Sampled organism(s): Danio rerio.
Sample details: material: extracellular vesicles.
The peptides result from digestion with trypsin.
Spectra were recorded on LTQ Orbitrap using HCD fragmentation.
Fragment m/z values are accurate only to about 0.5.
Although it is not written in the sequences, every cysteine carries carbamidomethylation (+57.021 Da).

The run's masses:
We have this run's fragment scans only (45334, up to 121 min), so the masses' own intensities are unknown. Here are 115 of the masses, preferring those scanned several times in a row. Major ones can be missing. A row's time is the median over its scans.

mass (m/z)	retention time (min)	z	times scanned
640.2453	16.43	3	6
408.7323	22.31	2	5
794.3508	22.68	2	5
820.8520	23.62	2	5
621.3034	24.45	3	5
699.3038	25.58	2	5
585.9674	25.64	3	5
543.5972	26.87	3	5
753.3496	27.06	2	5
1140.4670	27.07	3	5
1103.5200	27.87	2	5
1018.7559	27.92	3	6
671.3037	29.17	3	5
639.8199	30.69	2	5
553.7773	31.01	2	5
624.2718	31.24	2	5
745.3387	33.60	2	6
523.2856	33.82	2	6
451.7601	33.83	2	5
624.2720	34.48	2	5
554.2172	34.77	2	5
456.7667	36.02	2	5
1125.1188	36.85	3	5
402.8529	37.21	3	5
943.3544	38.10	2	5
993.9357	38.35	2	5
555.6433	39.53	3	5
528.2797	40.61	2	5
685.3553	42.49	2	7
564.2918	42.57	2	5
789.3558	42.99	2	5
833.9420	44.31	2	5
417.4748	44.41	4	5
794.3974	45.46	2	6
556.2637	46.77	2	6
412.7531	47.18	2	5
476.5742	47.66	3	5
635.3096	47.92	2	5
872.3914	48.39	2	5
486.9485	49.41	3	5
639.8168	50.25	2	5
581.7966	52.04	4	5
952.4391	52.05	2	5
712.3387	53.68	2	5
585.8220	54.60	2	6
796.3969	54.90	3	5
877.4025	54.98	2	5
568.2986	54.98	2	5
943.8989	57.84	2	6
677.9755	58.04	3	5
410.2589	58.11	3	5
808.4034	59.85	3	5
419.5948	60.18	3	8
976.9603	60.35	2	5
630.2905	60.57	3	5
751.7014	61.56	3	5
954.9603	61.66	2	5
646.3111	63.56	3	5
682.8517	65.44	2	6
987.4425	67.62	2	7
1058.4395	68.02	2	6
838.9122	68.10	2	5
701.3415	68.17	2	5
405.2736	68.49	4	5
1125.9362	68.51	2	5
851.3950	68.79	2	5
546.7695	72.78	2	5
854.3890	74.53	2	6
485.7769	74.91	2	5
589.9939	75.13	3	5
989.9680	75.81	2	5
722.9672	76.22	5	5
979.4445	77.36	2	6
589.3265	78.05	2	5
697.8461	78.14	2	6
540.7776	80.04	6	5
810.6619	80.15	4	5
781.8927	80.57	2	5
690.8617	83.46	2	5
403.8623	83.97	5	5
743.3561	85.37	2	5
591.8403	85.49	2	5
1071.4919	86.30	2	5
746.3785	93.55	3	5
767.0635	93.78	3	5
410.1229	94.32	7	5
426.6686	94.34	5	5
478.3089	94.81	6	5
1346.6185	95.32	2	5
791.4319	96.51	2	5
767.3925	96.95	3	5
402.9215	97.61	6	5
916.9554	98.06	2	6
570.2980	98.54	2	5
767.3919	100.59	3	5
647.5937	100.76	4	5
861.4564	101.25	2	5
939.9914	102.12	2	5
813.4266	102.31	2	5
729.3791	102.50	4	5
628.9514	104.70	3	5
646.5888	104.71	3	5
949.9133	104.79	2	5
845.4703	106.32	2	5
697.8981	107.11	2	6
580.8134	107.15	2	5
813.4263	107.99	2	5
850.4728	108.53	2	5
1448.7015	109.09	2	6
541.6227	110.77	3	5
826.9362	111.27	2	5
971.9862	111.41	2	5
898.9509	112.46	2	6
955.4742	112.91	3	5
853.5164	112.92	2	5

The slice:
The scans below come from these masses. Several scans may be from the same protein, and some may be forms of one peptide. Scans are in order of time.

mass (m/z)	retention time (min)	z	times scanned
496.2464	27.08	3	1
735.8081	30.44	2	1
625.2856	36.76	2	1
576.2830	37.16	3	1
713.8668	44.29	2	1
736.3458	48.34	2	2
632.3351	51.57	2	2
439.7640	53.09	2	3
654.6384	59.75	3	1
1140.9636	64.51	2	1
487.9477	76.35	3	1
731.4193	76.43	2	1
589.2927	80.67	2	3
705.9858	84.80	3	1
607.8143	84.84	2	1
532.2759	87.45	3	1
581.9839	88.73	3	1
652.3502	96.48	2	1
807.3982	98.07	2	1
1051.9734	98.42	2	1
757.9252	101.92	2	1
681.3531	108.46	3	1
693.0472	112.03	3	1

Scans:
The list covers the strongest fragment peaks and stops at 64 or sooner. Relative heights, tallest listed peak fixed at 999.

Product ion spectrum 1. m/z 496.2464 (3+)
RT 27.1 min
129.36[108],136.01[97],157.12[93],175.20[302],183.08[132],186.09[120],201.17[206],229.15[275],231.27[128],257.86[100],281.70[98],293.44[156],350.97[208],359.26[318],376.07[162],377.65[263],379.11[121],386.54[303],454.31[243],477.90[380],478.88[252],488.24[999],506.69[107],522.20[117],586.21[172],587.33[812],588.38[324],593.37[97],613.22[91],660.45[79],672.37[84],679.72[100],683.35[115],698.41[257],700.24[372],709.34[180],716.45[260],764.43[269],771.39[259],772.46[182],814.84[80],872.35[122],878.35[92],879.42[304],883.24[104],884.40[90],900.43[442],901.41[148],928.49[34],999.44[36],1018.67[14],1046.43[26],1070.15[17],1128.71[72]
Leading candidate: ADRQDNAEVEIAR [secure, 99%]
Peak labels: y1-H2O = 157.12, y1 = 175.20, y2-NH3 = 229.15, b6++ = 350.97, y3 = 359.26, b7-NH3++ or b7-H2O++ = 377.65, b7++ = 386.54, b4-NH3 = 454.31, y4 = 488.24, b5 = 586.21, y5 = 587.33, y5 iso1 = 588.38, y6-H2O = 698.41, b6 = 700.24, y6 = 716.45, b7 = 771.39, b8 = 900.43, b9 = 999.44

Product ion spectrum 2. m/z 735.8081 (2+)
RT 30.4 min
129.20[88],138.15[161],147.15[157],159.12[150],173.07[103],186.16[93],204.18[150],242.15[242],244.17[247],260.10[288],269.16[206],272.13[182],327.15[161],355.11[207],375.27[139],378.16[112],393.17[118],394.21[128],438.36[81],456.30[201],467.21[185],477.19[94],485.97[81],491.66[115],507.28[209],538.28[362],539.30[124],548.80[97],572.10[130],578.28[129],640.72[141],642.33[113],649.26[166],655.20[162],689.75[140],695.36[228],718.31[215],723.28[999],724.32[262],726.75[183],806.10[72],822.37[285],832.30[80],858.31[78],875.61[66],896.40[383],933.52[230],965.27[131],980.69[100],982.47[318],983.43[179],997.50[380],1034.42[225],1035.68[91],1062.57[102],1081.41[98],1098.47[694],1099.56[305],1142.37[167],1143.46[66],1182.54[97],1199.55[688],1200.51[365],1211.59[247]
Leading candidate: DGVGCCVGQYNNK [secure, 99%]
Peak labels: y1-H2O = 129.20, y1 = 147.15, b2 = 173.07, a3 or y2-NH3 = 244.17, b3 = 272.13, y3 = 375.27, y4 = 538.28, y4 iso1 = 539.30, b6 = 649.26, y6 = 723.28, y6 iso1 = 724.32, prec-H2O++ = 726.75, y7 = 822.37, b9 = 933.52, y8 = 982.47, y8 iso1 = 983.43, y9 = 1142.37, y9 iso1 = 1143.46, y10 = 1199.55, y10 iso1 = 1200.51

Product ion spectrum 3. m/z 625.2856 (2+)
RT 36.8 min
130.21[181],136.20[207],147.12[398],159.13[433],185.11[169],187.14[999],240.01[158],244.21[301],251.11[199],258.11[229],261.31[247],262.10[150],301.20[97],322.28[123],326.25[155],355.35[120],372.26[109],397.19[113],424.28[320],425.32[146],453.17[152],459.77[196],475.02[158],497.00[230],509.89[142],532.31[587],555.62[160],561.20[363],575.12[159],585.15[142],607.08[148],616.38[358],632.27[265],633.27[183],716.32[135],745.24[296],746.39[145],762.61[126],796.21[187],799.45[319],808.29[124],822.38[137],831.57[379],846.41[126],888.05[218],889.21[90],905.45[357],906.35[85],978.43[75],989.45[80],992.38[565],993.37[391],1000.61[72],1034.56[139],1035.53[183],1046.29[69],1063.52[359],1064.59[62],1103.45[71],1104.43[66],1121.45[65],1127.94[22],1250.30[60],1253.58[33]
Leading candidate: GEASCLAHYNK [secure, 99%]
Peak labels: immonium Y = 136.20, y1 = 147.12, a2 = 159.13, b2 = 187.14, b3-H2O = 240.01, b3 = 258.11, y2 = 261.31, y3 = 424.28, y7++ = 453.17, y8++ = 497.00, y9++ = 532.31, y4 = 561.20, prec-H2O++ = 616.38, y5 = 632.27, y6 = 745.24, y6 iso1 = 746.39, b8-H2O = 808.29, y7 = 905.45, y7 iso1 = 906.35, b9 = 989.45, y8 = 992.38, y8 iso1 = 993.37, y9-NH3 = 1046.29, y9 = 1063.52, y9 iso1 = 1064.59, b10 = 1103.45

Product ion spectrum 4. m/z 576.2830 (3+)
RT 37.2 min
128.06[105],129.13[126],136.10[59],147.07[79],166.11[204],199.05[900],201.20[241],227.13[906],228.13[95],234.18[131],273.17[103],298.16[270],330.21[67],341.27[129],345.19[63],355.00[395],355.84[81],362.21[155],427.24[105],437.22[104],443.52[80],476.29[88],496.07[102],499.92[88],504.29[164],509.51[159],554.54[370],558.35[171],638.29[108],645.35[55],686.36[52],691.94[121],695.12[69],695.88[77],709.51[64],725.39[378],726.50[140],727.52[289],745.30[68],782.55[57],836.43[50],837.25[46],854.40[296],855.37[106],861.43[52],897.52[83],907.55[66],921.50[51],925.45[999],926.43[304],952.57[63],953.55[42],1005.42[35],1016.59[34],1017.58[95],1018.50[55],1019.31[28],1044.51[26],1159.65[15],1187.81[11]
Leading candidate: unassigned

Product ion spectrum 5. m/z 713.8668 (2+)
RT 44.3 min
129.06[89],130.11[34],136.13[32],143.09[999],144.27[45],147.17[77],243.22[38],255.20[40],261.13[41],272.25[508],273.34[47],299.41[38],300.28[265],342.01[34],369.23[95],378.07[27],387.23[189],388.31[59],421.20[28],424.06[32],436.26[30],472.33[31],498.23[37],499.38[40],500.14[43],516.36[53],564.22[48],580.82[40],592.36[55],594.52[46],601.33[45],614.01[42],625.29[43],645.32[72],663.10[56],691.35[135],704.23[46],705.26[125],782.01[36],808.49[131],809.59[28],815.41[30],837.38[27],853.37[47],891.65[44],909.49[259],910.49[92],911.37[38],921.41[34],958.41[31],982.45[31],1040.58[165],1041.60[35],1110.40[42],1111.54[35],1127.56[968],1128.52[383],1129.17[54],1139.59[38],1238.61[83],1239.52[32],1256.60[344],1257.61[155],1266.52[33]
Leading candidate: no confident match

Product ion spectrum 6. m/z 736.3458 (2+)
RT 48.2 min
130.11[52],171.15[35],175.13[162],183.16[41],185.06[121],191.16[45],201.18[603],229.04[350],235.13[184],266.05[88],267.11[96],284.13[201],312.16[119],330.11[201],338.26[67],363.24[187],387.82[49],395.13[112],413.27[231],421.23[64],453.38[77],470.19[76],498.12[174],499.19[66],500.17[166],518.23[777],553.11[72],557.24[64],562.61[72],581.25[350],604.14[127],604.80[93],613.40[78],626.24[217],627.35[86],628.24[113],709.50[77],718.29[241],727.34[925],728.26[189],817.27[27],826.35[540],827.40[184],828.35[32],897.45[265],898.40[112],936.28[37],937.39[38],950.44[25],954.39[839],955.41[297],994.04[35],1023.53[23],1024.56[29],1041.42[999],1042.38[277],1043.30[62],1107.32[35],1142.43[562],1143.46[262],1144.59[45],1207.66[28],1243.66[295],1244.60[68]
Leading candidate: DLTTSGAVTQCYR [secure, 99%]
Peak labels: y1 = 175.13, a2 = 201.18, b2 = 229.04, b3-H2O = 312.16, b3 = 330.11, y2 = 338.26, b4-H2O = 413.27, y3 = 498.12, y3 iso1 = 499.19, b5-H2O = 500.17, b5 = 518.23, b6-H2O = 557.24, y4 = 626.24, y4 iso1 = 627.35, b7-H2O = 628.24, y6 = 826.35, y6 iso1 = 827.40, y7 = 897.45, y7 iso1 = 898.40, y8-NH3 = 937.39, y8 = 954.39, y8 iso1 = 955.41, y9-H2O = 1023.53, y9 = 1041.42, y9 iso1 = 1042.38, y10 = 1142.43, y10 iso1 = 1143.46, y11 = 1243.66, y11 iso1 = 1244.60

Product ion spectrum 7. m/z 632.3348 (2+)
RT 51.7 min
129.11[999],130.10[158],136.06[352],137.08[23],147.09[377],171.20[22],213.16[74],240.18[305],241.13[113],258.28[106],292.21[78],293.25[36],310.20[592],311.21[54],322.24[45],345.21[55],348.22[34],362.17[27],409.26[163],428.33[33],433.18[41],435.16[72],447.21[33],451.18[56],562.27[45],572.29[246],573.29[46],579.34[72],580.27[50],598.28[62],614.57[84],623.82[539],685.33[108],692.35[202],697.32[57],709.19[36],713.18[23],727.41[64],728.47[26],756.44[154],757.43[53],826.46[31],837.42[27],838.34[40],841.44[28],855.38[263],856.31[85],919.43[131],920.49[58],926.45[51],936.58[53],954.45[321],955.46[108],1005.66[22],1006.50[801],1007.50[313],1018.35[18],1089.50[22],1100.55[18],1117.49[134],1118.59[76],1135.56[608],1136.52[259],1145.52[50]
Leading candidate: KESYAIYVYK [secure, 99%]
Peak labels: y1-H2O = 129.11, immonium Y = 136.06, y1 = 147.09, b2-H2O = 240.18, b2 = 258.28, y2-H2O = 292.21, y2 = 310.20, b3 = 345.21, y3 = 409.26, b5-NH3 = 562.27, y4 = 572.29, y4 iso1 = 573.29, b5 = 579.34, y5 = 685.33, b6 = 692.35, y6 = 756.44, y6 iso1 = 757.43, b7-H2O = 837.42, b7-NH3 = 838.34, b7 = 855.38, b7 iso1 = 856.31, y7 = 919.43, y7 iso1 = 920.49, a8 = 926.45, b8-H2O = 936.58, b8 = 954.45, b8 iso1 = 955.46, y8 = 1006.50, y8 iso1 = 1007.50, a9 = 1089.50, b9-NH3 = 1100.55, b9 = 1117.49, y9 = 1135.56, y9 iso1 = 1136.52

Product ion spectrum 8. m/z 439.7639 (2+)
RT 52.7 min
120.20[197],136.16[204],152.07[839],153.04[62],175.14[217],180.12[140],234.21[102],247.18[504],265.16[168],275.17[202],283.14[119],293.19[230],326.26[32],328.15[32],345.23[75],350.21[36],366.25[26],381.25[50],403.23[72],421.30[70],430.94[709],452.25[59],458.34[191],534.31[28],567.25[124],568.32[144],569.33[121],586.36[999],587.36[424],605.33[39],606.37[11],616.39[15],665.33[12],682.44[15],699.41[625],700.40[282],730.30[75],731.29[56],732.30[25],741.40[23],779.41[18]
Leading candidate: [Acetyl]-HLQLAVR [favoured, 75%] or [Acetyl]-HIQLAVR [outside chance, 10%]
I/L variants: identical fragment masses.
Peak labels, taking the likeliest candidate: a1 = 152.07, y1 = 175.14, b1 = 180.12, a2 = 265.16, b2-H2O = 275.17, b2 = 293.19, y3-NH3 = 328.15, y3 = 345.23, y6++ = 350.21, b3-H2O = 403.23, b3 = 421.30, prec-H2O++ = 430.94, y4 = 458.34, b4 = 534.31, y5 = 586.36, y5 iso1 = 587.36, b5 = 605.33, b5 iso1 = 606.37, y6-NH3 = 682.44, y6 = 699.41, y6 iso1 = 700.40

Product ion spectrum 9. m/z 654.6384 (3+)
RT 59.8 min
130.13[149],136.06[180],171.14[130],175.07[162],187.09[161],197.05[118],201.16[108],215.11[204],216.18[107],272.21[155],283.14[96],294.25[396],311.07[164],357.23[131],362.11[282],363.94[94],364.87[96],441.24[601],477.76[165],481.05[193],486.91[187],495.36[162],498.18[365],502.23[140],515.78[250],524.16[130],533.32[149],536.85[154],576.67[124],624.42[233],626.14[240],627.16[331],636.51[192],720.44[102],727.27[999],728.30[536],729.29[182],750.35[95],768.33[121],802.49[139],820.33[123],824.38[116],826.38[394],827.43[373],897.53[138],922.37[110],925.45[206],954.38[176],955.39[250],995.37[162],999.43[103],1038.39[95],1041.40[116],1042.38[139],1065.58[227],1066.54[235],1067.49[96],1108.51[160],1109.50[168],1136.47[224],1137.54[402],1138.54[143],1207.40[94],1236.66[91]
Leading candidate: [Acetyl]-EYRDLTTSGAVTQCYR [outside chance, 25%] or another sequence or form [favoured, 75%]
Peak labels: immonium Y = 136.06, y1 = 175.07, y8++ = 477.76, y3 = 498.18, b9-H2O++ = 524.16, b9++ = 533.32, y4 = 626.14, y5 = 727.27, y5 iso1 = 728.30, b6 = 820.33, y6 = 826.38, y7 = 897.53, y8 = 954.38, y9 = 1041.40, b9 = 1065.58, b10 = 1136.47

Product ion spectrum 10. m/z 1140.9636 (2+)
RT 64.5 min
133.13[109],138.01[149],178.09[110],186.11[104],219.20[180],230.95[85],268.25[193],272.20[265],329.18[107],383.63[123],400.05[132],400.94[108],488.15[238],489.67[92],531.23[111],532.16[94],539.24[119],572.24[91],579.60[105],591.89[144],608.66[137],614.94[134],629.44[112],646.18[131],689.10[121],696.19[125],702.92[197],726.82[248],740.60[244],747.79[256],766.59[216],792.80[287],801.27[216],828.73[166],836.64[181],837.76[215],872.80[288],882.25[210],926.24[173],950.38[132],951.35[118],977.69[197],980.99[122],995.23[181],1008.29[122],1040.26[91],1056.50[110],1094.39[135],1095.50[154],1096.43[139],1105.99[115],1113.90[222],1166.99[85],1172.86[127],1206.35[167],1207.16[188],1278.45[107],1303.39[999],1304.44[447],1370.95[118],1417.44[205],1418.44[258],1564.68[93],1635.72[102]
Leading candidate: VSVCAEAFNPDDDEEDSEPR [probable, 90%]
Peak labels: y2 = 272.20, y4 = 488.15, b6 = 646.18, a9 = 950.38, y10 = 1206.35, y11 = 1303.39, y11 iso1 = 1304.44, y12 = 1417.44

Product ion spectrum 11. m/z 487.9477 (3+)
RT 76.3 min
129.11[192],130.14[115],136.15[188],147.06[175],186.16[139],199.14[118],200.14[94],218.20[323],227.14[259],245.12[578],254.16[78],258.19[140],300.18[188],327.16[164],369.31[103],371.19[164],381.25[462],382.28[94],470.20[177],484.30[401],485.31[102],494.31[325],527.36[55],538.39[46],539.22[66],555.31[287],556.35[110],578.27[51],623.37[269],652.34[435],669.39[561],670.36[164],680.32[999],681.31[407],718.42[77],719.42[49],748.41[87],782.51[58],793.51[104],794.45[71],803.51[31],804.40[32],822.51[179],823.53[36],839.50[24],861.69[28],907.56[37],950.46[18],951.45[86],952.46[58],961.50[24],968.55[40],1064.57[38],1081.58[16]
Leading candidate: KELIANLGEIYAK [secure, 99%]
Peak labels: y1-H2O = 129.11, immonium Y = 136.15, y1 = 147.06, b3++ = 186.16, y2 = 218.20, b2 = 258.19, b3 = 371.19, y3 = 381.25, y3 iso1 = 382.28, b4 = 484.30, b4 iso1 = 485.31, y4 = 494.31, a5 = 527.36, b5-NH3 = 538.39, b5 = 555.31, b5 iso1 = 556.35, y5 = 623.37, b6 = 669.39, b6 iso1 = 670.36, y6 = 680.32, y6 iso1 = 681.31, b7 = 782.51, y7 = 793.51, b8-NH3 = 822.51, b8-NH3 iso1 = 823.53, b8 = 839.50, y8 = 907.56, b9-H2O = 950.46, y9-NH3 = 961.50, b9 = 968.55, b10-NH3 = 1064.57, b10 = 1081.58

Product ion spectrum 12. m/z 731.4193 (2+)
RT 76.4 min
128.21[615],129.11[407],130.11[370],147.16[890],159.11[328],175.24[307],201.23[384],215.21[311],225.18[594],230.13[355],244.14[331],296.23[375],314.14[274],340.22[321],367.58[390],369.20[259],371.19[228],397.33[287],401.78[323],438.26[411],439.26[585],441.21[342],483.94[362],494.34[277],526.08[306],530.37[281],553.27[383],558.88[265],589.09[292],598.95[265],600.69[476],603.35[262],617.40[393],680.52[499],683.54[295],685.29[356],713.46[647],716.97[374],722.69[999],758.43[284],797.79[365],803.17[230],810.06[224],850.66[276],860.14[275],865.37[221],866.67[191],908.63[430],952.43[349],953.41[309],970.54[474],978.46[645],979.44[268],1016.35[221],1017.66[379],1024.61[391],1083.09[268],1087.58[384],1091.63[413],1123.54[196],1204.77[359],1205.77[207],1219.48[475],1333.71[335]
The same neutral mass as scan 11, at another charge and at about the same time. Shared peaks include scan 11's b3, y1, y4 and y6.
Leading candidate: KELIANLGEIYAK [secure, 99%]
Peak labels: y1 = 147.16, a2 = 230.13, b3 = 371.19, y7++ = 397.33, y4 = 494.34, y6 = 680.52, prec-H2O++ = 722.69, y9 = 978.46, y9 iso1 = 979.44, y10 = 1091.63, y11 = 1204.77, y11 iso1 = 1205.77, y12 = 1333.71

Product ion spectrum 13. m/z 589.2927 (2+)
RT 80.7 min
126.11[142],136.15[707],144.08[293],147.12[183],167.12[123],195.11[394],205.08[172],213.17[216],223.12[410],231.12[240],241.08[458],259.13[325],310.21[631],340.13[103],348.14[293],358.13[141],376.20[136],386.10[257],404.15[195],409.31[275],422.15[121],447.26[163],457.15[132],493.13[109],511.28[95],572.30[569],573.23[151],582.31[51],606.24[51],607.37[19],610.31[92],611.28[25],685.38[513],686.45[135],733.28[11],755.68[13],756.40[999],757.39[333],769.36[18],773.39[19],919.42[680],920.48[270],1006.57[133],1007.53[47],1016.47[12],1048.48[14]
Compared with scan 7, the neutral mass is about 86.08 Da lighter. Recurring here: scan 7's y1, y2, y3, y4, y5, y6, y7 and y8. Moved by the same mass: that scan's b3 to 259.13 (b2 here), b5 to 493.13 (b4 here), b6 to 606.24 (b5 here), b7 to 769.36 (b6 here).
Leading candidate: [Acetyl]-ESYAIYVYK [probable, 85%] or another sequence or form [outside chance, 15%]
Peak labels: immonium Y = 136.15, a1 = 144.08, y1 = 147.12, a2 = 231.12, b2-H2O = 241.08, b2 = 259.13, y2 = 310.21, b3-H2O = 404.15, y3 = 409.31, b3 = 422.15, b4 = 493.13, y4 = 572.30, y4 iso1 = 573.23, b5 = 606.24, b5 iso1 = 607.37, y5 = 685.38, y5 iso1 = 686.45, y6 = 756.40, y6 iso1 = 757.39, b6 = 769.36, y7 = 919.42, y7 iso1 = 920.48, y8 = 1006.57, y8 iso1 = 1007.53

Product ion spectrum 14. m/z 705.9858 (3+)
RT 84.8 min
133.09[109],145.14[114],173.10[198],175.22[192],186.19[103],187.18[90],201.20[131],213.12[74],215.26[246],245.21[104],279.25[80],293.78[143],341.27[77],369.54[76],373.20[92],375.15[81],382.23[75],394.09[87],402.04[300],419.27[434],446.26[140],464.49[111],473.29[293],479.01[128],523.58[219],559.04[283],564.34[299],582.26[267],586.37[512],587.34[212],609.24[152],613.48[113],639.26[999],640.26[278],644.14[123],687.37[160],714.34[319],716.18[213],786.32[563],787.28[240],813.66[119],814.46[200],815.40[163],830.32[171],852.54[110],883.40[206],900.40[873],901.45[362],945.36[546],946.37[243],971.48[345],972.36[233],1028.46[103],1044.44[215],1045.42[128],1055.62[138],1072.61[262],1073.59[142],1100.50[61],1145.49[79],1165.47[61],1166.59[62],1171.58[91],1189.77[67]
Leading candidate: CPDKDDVDVTANFGYPFR [secure, 99%]
Peak labels: a1 = 133.09, y1 = 175.22, b3 = 373.20, y3 = 419.27, b8++ or a4 = 473.29, y4-H2O or b10-H2O++ = 564.34, y4 = 582.26, y10++ = 586.37, b11++ = 609.24, y5 = 639.26, y5 iso1 = 640.26, y11++ = 644.14, y6 = 786.32, y6 iso1 = 787.28, b7 = 830.32, y7-NH3 = 883.40, y7 = 900.40, y7 iso1 = 901.45, b8 = 945.36, b8 iso1 = 946.37, y8 = 971.48, y8 iso1 = 972.36, b9 = 1044.44, b9 iso1 = 1045.42, y9 = 1072.61, y9 iso1 = 1073.59, b10 = 1145.49, y10 = 1171.58

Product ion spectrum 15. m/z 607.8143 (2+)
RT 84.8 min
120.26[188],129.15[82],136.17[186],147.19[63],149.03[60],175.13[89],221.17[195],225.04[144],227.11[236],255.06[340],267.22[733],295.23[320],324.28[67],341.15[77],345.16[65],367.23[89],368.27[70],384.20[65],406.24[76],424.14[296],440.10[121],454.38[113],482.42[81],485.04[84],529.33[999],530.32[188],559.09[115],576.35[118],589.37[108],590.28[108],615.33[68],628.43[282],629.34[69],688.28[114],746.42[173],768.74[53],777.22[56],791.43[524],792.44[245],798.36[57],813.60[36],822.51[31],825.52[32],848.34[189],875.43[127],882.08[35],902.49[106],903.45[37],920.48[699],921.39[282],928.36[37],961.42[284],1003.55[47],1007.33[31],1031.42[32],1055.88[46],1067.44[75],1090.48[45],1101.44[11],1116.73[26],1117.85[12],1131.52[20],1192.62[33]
Leading candidate: FFEYVPSGIR [secure, 99%]
Peak labels: immonium Y = 136.17, y1 = 175.13, a2 = 267.22, b2 = 295.23, y3 = 345.16, b3-H2O = 406.24, b3 = 424.14, y5 = 529.33, y5 iso1 = 530.32, y6 = 628.43, y6 iso1 = 629.34, y7 = 791.43, y7 iso1 = 792.44, y8-H2O = 902.49, y8 = 920.48, y8 iso1 = 921.39, y9 = 1067.44

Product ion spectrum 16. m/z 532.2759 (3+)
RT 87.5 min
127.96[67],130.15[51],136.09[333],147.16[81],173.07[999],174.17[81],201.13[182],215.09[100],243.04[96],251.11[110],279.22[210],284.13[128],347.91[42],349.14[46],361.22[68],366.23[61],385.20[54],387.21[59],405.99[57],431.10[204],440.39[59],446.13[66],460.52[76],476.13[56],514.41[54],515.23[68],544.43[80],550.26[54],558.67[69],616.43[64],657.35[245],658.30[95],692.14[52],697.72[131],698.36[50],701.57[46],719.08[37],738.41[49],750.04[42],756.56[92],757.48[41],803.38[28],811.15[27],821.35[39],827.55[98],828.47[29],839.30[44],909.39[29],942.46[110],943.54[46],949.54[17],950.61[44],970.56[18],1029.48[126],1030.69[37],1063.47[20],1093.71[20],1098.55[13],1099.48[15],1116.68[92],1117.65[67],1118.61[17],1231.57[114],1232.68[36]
Leading candidate: SLYDSSDAVLIFHK [secure, 99%]
Peak labels: y1-NH3 = 130.15, immonium Y = 136.09, y1 = 147.16, a2 = 173.07, b2 = 201.13, y2 = 284.13, y3 = 431.10, y9++ = 515.23, y4 = 544.43, y11++ = 616.43, y5 = 657.35, y5 iso1 = 658.30, y12++ = 697.72, y6-H2O = 738.41, y6 = 756.56, y6 iso1 = 757.48, b8-H2O = 821.35, y7 = 827.55, y7 iso1 = 828.47, b8 = 839.30, y8 = 942.46, y8 iso1 = 943.54, y9 = 1029.48, y10 = 1116.68, y10 iso1 = 1117.65, y11 = 1231.57, y11 iso1 = 1232.68

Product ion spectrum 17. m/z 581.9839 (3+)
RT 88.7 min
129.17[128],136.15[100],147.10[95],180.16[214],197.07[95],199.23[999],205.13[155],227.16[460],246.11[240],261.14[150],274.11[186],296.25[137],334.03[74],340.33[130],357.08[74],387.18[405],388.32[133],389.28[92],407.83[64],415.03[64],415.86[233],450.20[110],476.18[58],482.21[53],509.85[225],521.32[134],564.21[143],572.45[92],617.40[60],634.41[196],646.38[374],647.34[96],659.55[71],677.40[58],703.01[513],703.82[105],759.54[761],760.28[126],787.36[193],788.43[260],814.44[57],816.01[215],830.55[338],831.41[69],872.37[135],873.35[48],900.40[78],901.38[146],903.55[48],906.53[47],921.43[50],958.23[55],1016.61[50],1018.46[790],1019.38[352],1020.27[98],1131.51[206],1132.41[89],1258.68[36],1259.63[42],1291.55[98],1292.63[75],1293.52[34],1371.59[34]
Leading candidate: LIILCLPEDKCEIK [secure, 99%]
Peak labels: y1-H2O = 129.17, y1 = 147.10, a2 = 199.23, b2 = 227.16, b3 = 340.33, y8++ = 509.85, y10++ = 646.38, y5 = 677.40, y11++ = 703.01, y12++ = 759.54, y13++ = 816.01, y7-H2O = 903.55, y7 = 921.43, y8 = 1018.46, y8 iso1 = 1019.38, y9 = 1131.51, y9 iso1 = 1132.41, y10 = 1291.55, y10 iso1 = 1292.63

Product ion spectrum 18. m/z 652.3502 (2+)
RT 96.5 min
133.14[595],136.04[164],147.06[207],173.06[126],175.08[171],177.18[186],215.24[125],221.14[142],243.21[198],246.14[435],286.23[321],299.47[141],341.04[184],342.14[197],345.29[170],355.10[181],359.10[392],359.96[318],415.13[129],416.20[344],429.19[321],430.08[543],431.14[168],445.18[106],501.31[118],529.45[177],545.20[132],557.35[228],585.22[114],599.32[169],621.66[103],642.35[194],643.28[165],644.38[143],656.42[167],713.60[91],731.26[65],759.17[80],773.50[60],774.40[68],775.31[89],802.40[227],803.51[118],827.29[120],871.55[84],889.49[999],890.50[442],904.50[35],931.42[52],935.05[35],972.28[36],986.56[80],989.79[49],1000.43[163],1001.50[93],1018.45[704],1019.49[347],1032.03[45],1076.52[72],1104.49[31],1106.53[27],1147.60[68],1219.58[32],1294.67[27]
Leading candidate: GDIESCLIAVVK [secure, 99%]
Peak labels: y1 = 147.06, b2 = 173.06, y2 = 246.14, b3 = 286.23, y3 = 345.29, b4 = 415.13, y4 = 416.20, y8++ = 445.18, y5 = 529.45, y6 = 642.35, b7 = 775.31, y7 = 802.40, y7 iso1 = 803.51, y8-H2O = 871.55, y8 = 889.49, y8 iso1 = 890.50, a9 = 931.42, y9-H2O = 1000.43, y9-H2O iso1 = 1001.50, y9 = 1018.45, y9 iso1 = 1019.49

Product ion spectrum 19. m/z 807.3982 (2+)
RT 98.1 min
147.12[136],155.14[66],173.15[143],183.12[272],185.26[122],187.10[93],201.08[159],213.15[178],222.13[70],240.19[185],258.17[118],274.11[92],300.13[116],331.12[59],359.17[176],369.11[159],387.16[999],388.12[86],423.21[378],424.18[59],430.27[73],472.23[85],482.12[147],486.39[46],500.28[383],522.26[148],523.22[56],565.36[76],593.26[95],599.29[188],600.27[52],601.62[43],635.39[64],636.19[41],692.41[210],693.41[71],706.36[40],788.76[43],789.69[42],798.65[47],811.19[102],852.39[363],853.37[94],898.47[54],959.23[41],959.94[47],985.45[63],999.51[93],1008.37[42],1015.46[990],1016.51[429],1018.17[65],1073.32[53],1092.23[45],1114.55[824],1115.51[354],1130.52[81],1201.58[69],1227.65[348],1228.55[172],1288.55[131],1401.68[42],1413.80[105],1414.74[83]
Leading candidate: [Acetyl]-ASGEIVYCGLVFEK [favoured, 70%] or another sequence or form [outside chance, 30%]
Peak labels: y1 = 147.12, a2 = 173.15, b2-H2O = 183.12, b2 = 201.08, b3-H2O = 240.19, b3 or y2-H2O = 258.17, a4 = 359.17, b4-H2O = 369.11, b4 = 387.16, b4 iso1 = 388.12, y3 = 423.21, y3 iso1 = 424.18, a5 = 472.23, b5-H2O = 482.12, b5 = 500.28, y4 = 522.26, y4 iso1 = 523.22, b6 = 599.29, b6 iso1 = 600.27, y5 = 635.39, y6 = 692.41, y6 iso1 = 693.41, y7 = 852.39, y7 iso1 = 853.37, y8 = 1015.46, y8 iso1 = 1016.51, y9 = 1114.55, y9 iso1 = 1115.51, y10 = 1227.65, y10 iso1 = 1228.55, y12 = 1413.80, y12 iso1 = 1414.74

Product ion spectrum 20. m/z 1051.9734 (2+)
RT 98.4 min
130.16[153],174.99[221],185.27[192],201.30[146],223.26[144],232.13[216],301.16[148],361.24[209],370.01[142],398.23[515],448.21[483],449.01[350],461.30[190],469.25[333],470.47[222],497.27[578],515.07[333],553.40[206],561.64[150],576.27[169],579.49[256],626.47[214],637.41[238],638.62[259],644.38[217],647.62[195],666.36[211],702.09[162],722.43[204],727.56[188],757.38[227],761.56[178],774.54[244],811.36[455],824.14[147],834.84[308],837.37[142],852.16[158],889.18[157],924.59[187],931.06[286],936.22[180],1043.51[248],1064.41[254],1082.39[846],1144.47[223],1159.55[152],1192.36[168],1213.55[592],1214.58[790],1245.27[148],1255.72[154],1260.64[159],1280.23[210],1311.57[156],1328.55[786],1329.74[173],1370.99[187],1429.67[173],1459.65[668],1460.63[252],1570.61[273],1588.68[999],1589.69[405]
Leading candidate: EGTQVEMDMGTLSYLSEGR [secure, 99%]
Peak labels: y1 = 174.99, y2 = 232.13, y3 = 361.24, b4-H2O = 398.23, y4 = 448.21, b5-H2O = 497.27, b5 = 515.07, b6 = 644.38, b7-H2O = 757.38, y7 = 811.36, y8 = 924.59, y10 = 1082.39, y11 = 1213.55, y12-NH3 = 1311.57, y12 = 1328.55, y12 iso1 = 1329.74, y13 = 1459.65, y13 iso1 = 1460.63, y14-H2O = 1570.61, y14 = 1588.68, y14 iso1 = 1589.69

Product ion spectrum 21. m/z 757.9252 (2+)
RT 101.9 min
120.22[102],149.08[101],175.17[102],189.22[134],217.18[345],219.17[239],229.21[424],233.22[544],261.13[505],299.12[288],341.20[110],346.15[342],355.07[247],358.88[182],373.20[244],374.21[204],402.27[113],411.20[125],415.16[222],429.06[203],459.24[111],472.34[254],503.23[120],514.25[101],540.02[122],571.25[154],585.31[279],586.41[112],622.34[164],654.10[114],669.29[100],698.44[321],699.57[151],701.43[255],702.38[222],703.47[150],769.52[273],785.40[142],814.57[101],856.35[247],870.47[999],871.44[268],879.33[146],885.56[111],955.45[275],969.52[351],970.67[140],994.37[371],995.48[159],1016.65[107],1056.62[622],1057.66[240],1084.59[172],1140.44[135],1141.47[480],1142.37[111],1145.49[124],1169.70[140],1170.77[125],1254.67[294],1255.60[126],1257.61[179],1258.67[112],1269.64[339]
Leading candidate: SEELSVTALIVTPR [secure, 99%]
Peak labels: y1 = 175.17, a2 = 189.22, b2 = 217.18, b3 = 346.15, y3 = 373.20, b4 = 459.24, y4 = 472.34, y5 = 585.31, y5 iso1 = 586.41, y6 = 698.44, y6 iso1 = 699.57, y7 = 769.52, y8 = 870.47, y8 iso1 = 871.44, y9 = 969.52, y9 iso1 = 970.67, y10 = 1056.62, y10 iso1 = 1057.66, y11 = 1169.70, y11 iso1 = 1170.77

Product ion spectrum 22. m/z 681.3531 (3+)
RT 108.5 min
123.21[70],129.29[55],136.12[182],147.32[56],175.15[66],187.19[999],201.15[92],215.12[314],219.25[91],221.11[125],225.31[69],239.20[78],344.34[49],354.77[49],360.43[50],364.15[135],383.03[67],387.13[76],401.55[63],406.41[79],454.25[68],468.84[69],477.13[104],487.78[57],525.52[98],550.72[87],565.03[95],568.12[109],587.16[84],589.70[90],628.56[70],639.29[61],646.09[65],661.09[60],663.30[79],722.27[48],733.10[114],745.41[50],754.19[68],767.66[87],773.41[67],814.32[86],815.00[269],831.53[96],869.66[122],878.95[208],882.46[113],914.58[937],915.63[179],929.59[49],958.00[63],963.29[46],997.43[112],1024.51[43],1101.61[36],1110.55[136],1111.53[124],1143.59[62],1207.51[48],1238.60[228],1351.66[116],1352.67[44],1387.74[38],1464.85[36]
Leading candidate: TLAEYLLQLDKDETAYR [secure, 99%]
Peak labels: immonium Y = 136.12, y1 = 175.15, a2 = 187.19, b2 = 215.12, y5 = 639.29, y12++ = 733.10, y6 = 754.19, y13++ = 814.32, y14++ = 878.95, y7 = 882.46, y15++ = 914.58, y8 = 997.43, y9 = 1110.55, b10-NH3 = 1143.59, y10 = 1238.60, y11 = 1351.66, y11 iso1 = 1352.67, y12 = 1464.85

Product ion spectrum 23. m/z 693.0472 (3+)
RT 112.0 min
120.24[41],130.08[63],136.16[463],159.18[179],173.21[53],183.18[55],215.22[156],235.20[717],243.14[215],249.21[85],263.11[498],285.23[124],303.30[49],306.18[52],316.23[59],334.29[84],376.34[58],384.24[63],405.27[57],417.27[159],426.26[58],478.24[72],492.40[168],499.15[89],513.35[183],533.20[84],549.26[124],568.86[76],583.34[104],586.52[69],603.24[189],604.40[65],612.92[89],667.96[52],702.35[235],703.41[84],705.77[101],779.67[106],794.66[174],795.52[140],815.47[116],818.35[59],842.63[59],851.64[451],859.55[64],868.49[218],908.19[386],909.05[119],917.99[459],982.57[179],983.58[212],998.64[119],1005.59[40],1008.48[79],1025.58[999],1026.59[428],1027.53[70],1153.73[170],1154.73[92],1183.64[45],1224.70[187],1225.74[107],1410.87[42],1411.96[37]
Leading candidate: VYIGSFWAQPLLVADNRK [secure, 99%]
Peak labels: immonium F = 120.24, y1-NH3 = 130.08, immonium Y = 136.16, immonium W = 159.18, a2 = 235.20, b2 = 263.11, y2-H2O = 285.23, y2 = 303.30, b6++ = 334.29, b3 = 376.34, a4 = 405.27, y3 = 417.27, y9++ = 513.35, y14+++ = 549.26, y5 = 603.24, y5 iso1 = 604.40, y11++ = 612.92, y6 = 702.35, y6 iso1 = 703.41, y12++ = 705.77, y13++ = 779.67, y7 = 815.47, y15-H2O++ = 842.63, y15++ = 851.64, y16++ = 908.19, y9-NH3 = 1008.48, y9 = 1025.58, y9 iso1 = 1026.59, y10 = 1153.73, y10 iso1 = 1154.73, y11 = 1224.70, y11 iso1 = 1225.74, y12 = 1410.87, y12 iso1 = 1411.96

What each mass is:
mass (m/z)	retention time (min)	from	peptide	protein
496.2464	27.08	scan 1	ADRQDNAEVEIAR	prkar2aa
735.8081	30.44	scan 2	DGVGCCVGQYNNK	prkar2aa
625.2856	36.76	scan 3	GEASCLAHYNK	a variant or close relative of hist1h2a4
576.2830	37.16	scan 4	unknown	-
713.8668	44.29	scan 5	unknown	-
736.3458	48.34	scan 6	DLTTSGAVTQCYR	rpl18a
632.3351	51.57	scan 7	KESYAIYVYK	hist1h2a4 (or a close relative)
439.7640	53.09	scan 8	[Acetyl]-HLQLAVR (I or L uncertain)	hist1h2a4
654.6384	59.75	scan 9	[Acetyl]-EYRDLTTSGAVTQCYR (only a guess)	rpl18a, if the peptide is right
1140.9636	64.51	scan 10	VSVCAEAFNPDDDEEDSEPR	prkar2aa
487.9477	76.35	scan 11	KELIANLGEIYAK	ehd1b
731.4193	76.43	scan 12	KELIANLGEIYAK	ehd1b
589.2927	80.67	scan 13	[Acetyl]-ESYAIYVYK	hist1h2a4 (or a close relative)
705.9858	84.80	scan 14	CPDKDDVDVTANFGYPFR	sypl2a
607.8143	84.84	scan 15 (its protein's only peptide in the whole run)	FFEYVPSGIR	utp4 (rests on one peptide)
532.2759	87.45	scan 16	SLYDSSDAVLIFHK	fut9d
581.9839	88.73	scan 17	LIILCLPEDKCEIK	sypl2a
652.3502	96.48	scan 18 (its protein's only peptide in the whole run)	GDIESCLIAVVK	anxa1a (rests on one peptide)
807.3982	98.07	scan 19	[Acetyl]-ASGEIVYCGLVFEK (uncertain)	rpl18a, if the peptide is right
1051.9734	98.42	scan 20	EGTQVEMDMGTLSYLSEGR	cnp
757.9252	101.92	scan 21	SEELSVTALIVTPR	cnp
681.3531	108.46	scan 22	TLAEYLLQLDKDETAYR	fut9d
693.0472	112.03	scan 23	VYIGSFWAQPLLVADNRK	ehd1b

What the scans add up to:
- Scans 1, 2 and 10: 3 peptides of cAMP-dependent protein kinase type II-alpha regulatory subunit (prkar2aa, A9C3T0). These scans cover residues 95-114, 188-200 and 313-325 of its 397 residues.
- Scans 3, 7, 8 and 13: 4 peptides of Histone cluster 1 H2A family member 4 (hist1h2a4, A0AC58IZF0) or of its close relatives.
- Scans 11, 12 and 23: 2 peptides of EH domain-containing protein 1 (ehd1b, Q66HW2). These scans cover residues 251-268 and 328-340 of its 532 residues.
- Scans 14 and 17: 2 peptides of Synaptophysin-like 2a (sypl2a, F1Q7F9). These scans cover residues 53-70 and 170-183 of its 235 residues.
- Scans 16 and 22: 2 peptides of Fucosyltransferase (fut9d, Q2VU44). These scans cover residues 103-116 and 305-321 of its 372 residues.
- Scans 20 and 21: 2 peptides of 2',3'-cyclic-nucleotide 3'-phosphodiesterase (cnp, A0AC58J1L0). These scans cover residues 278-291 and 364-382 of its 424 residues.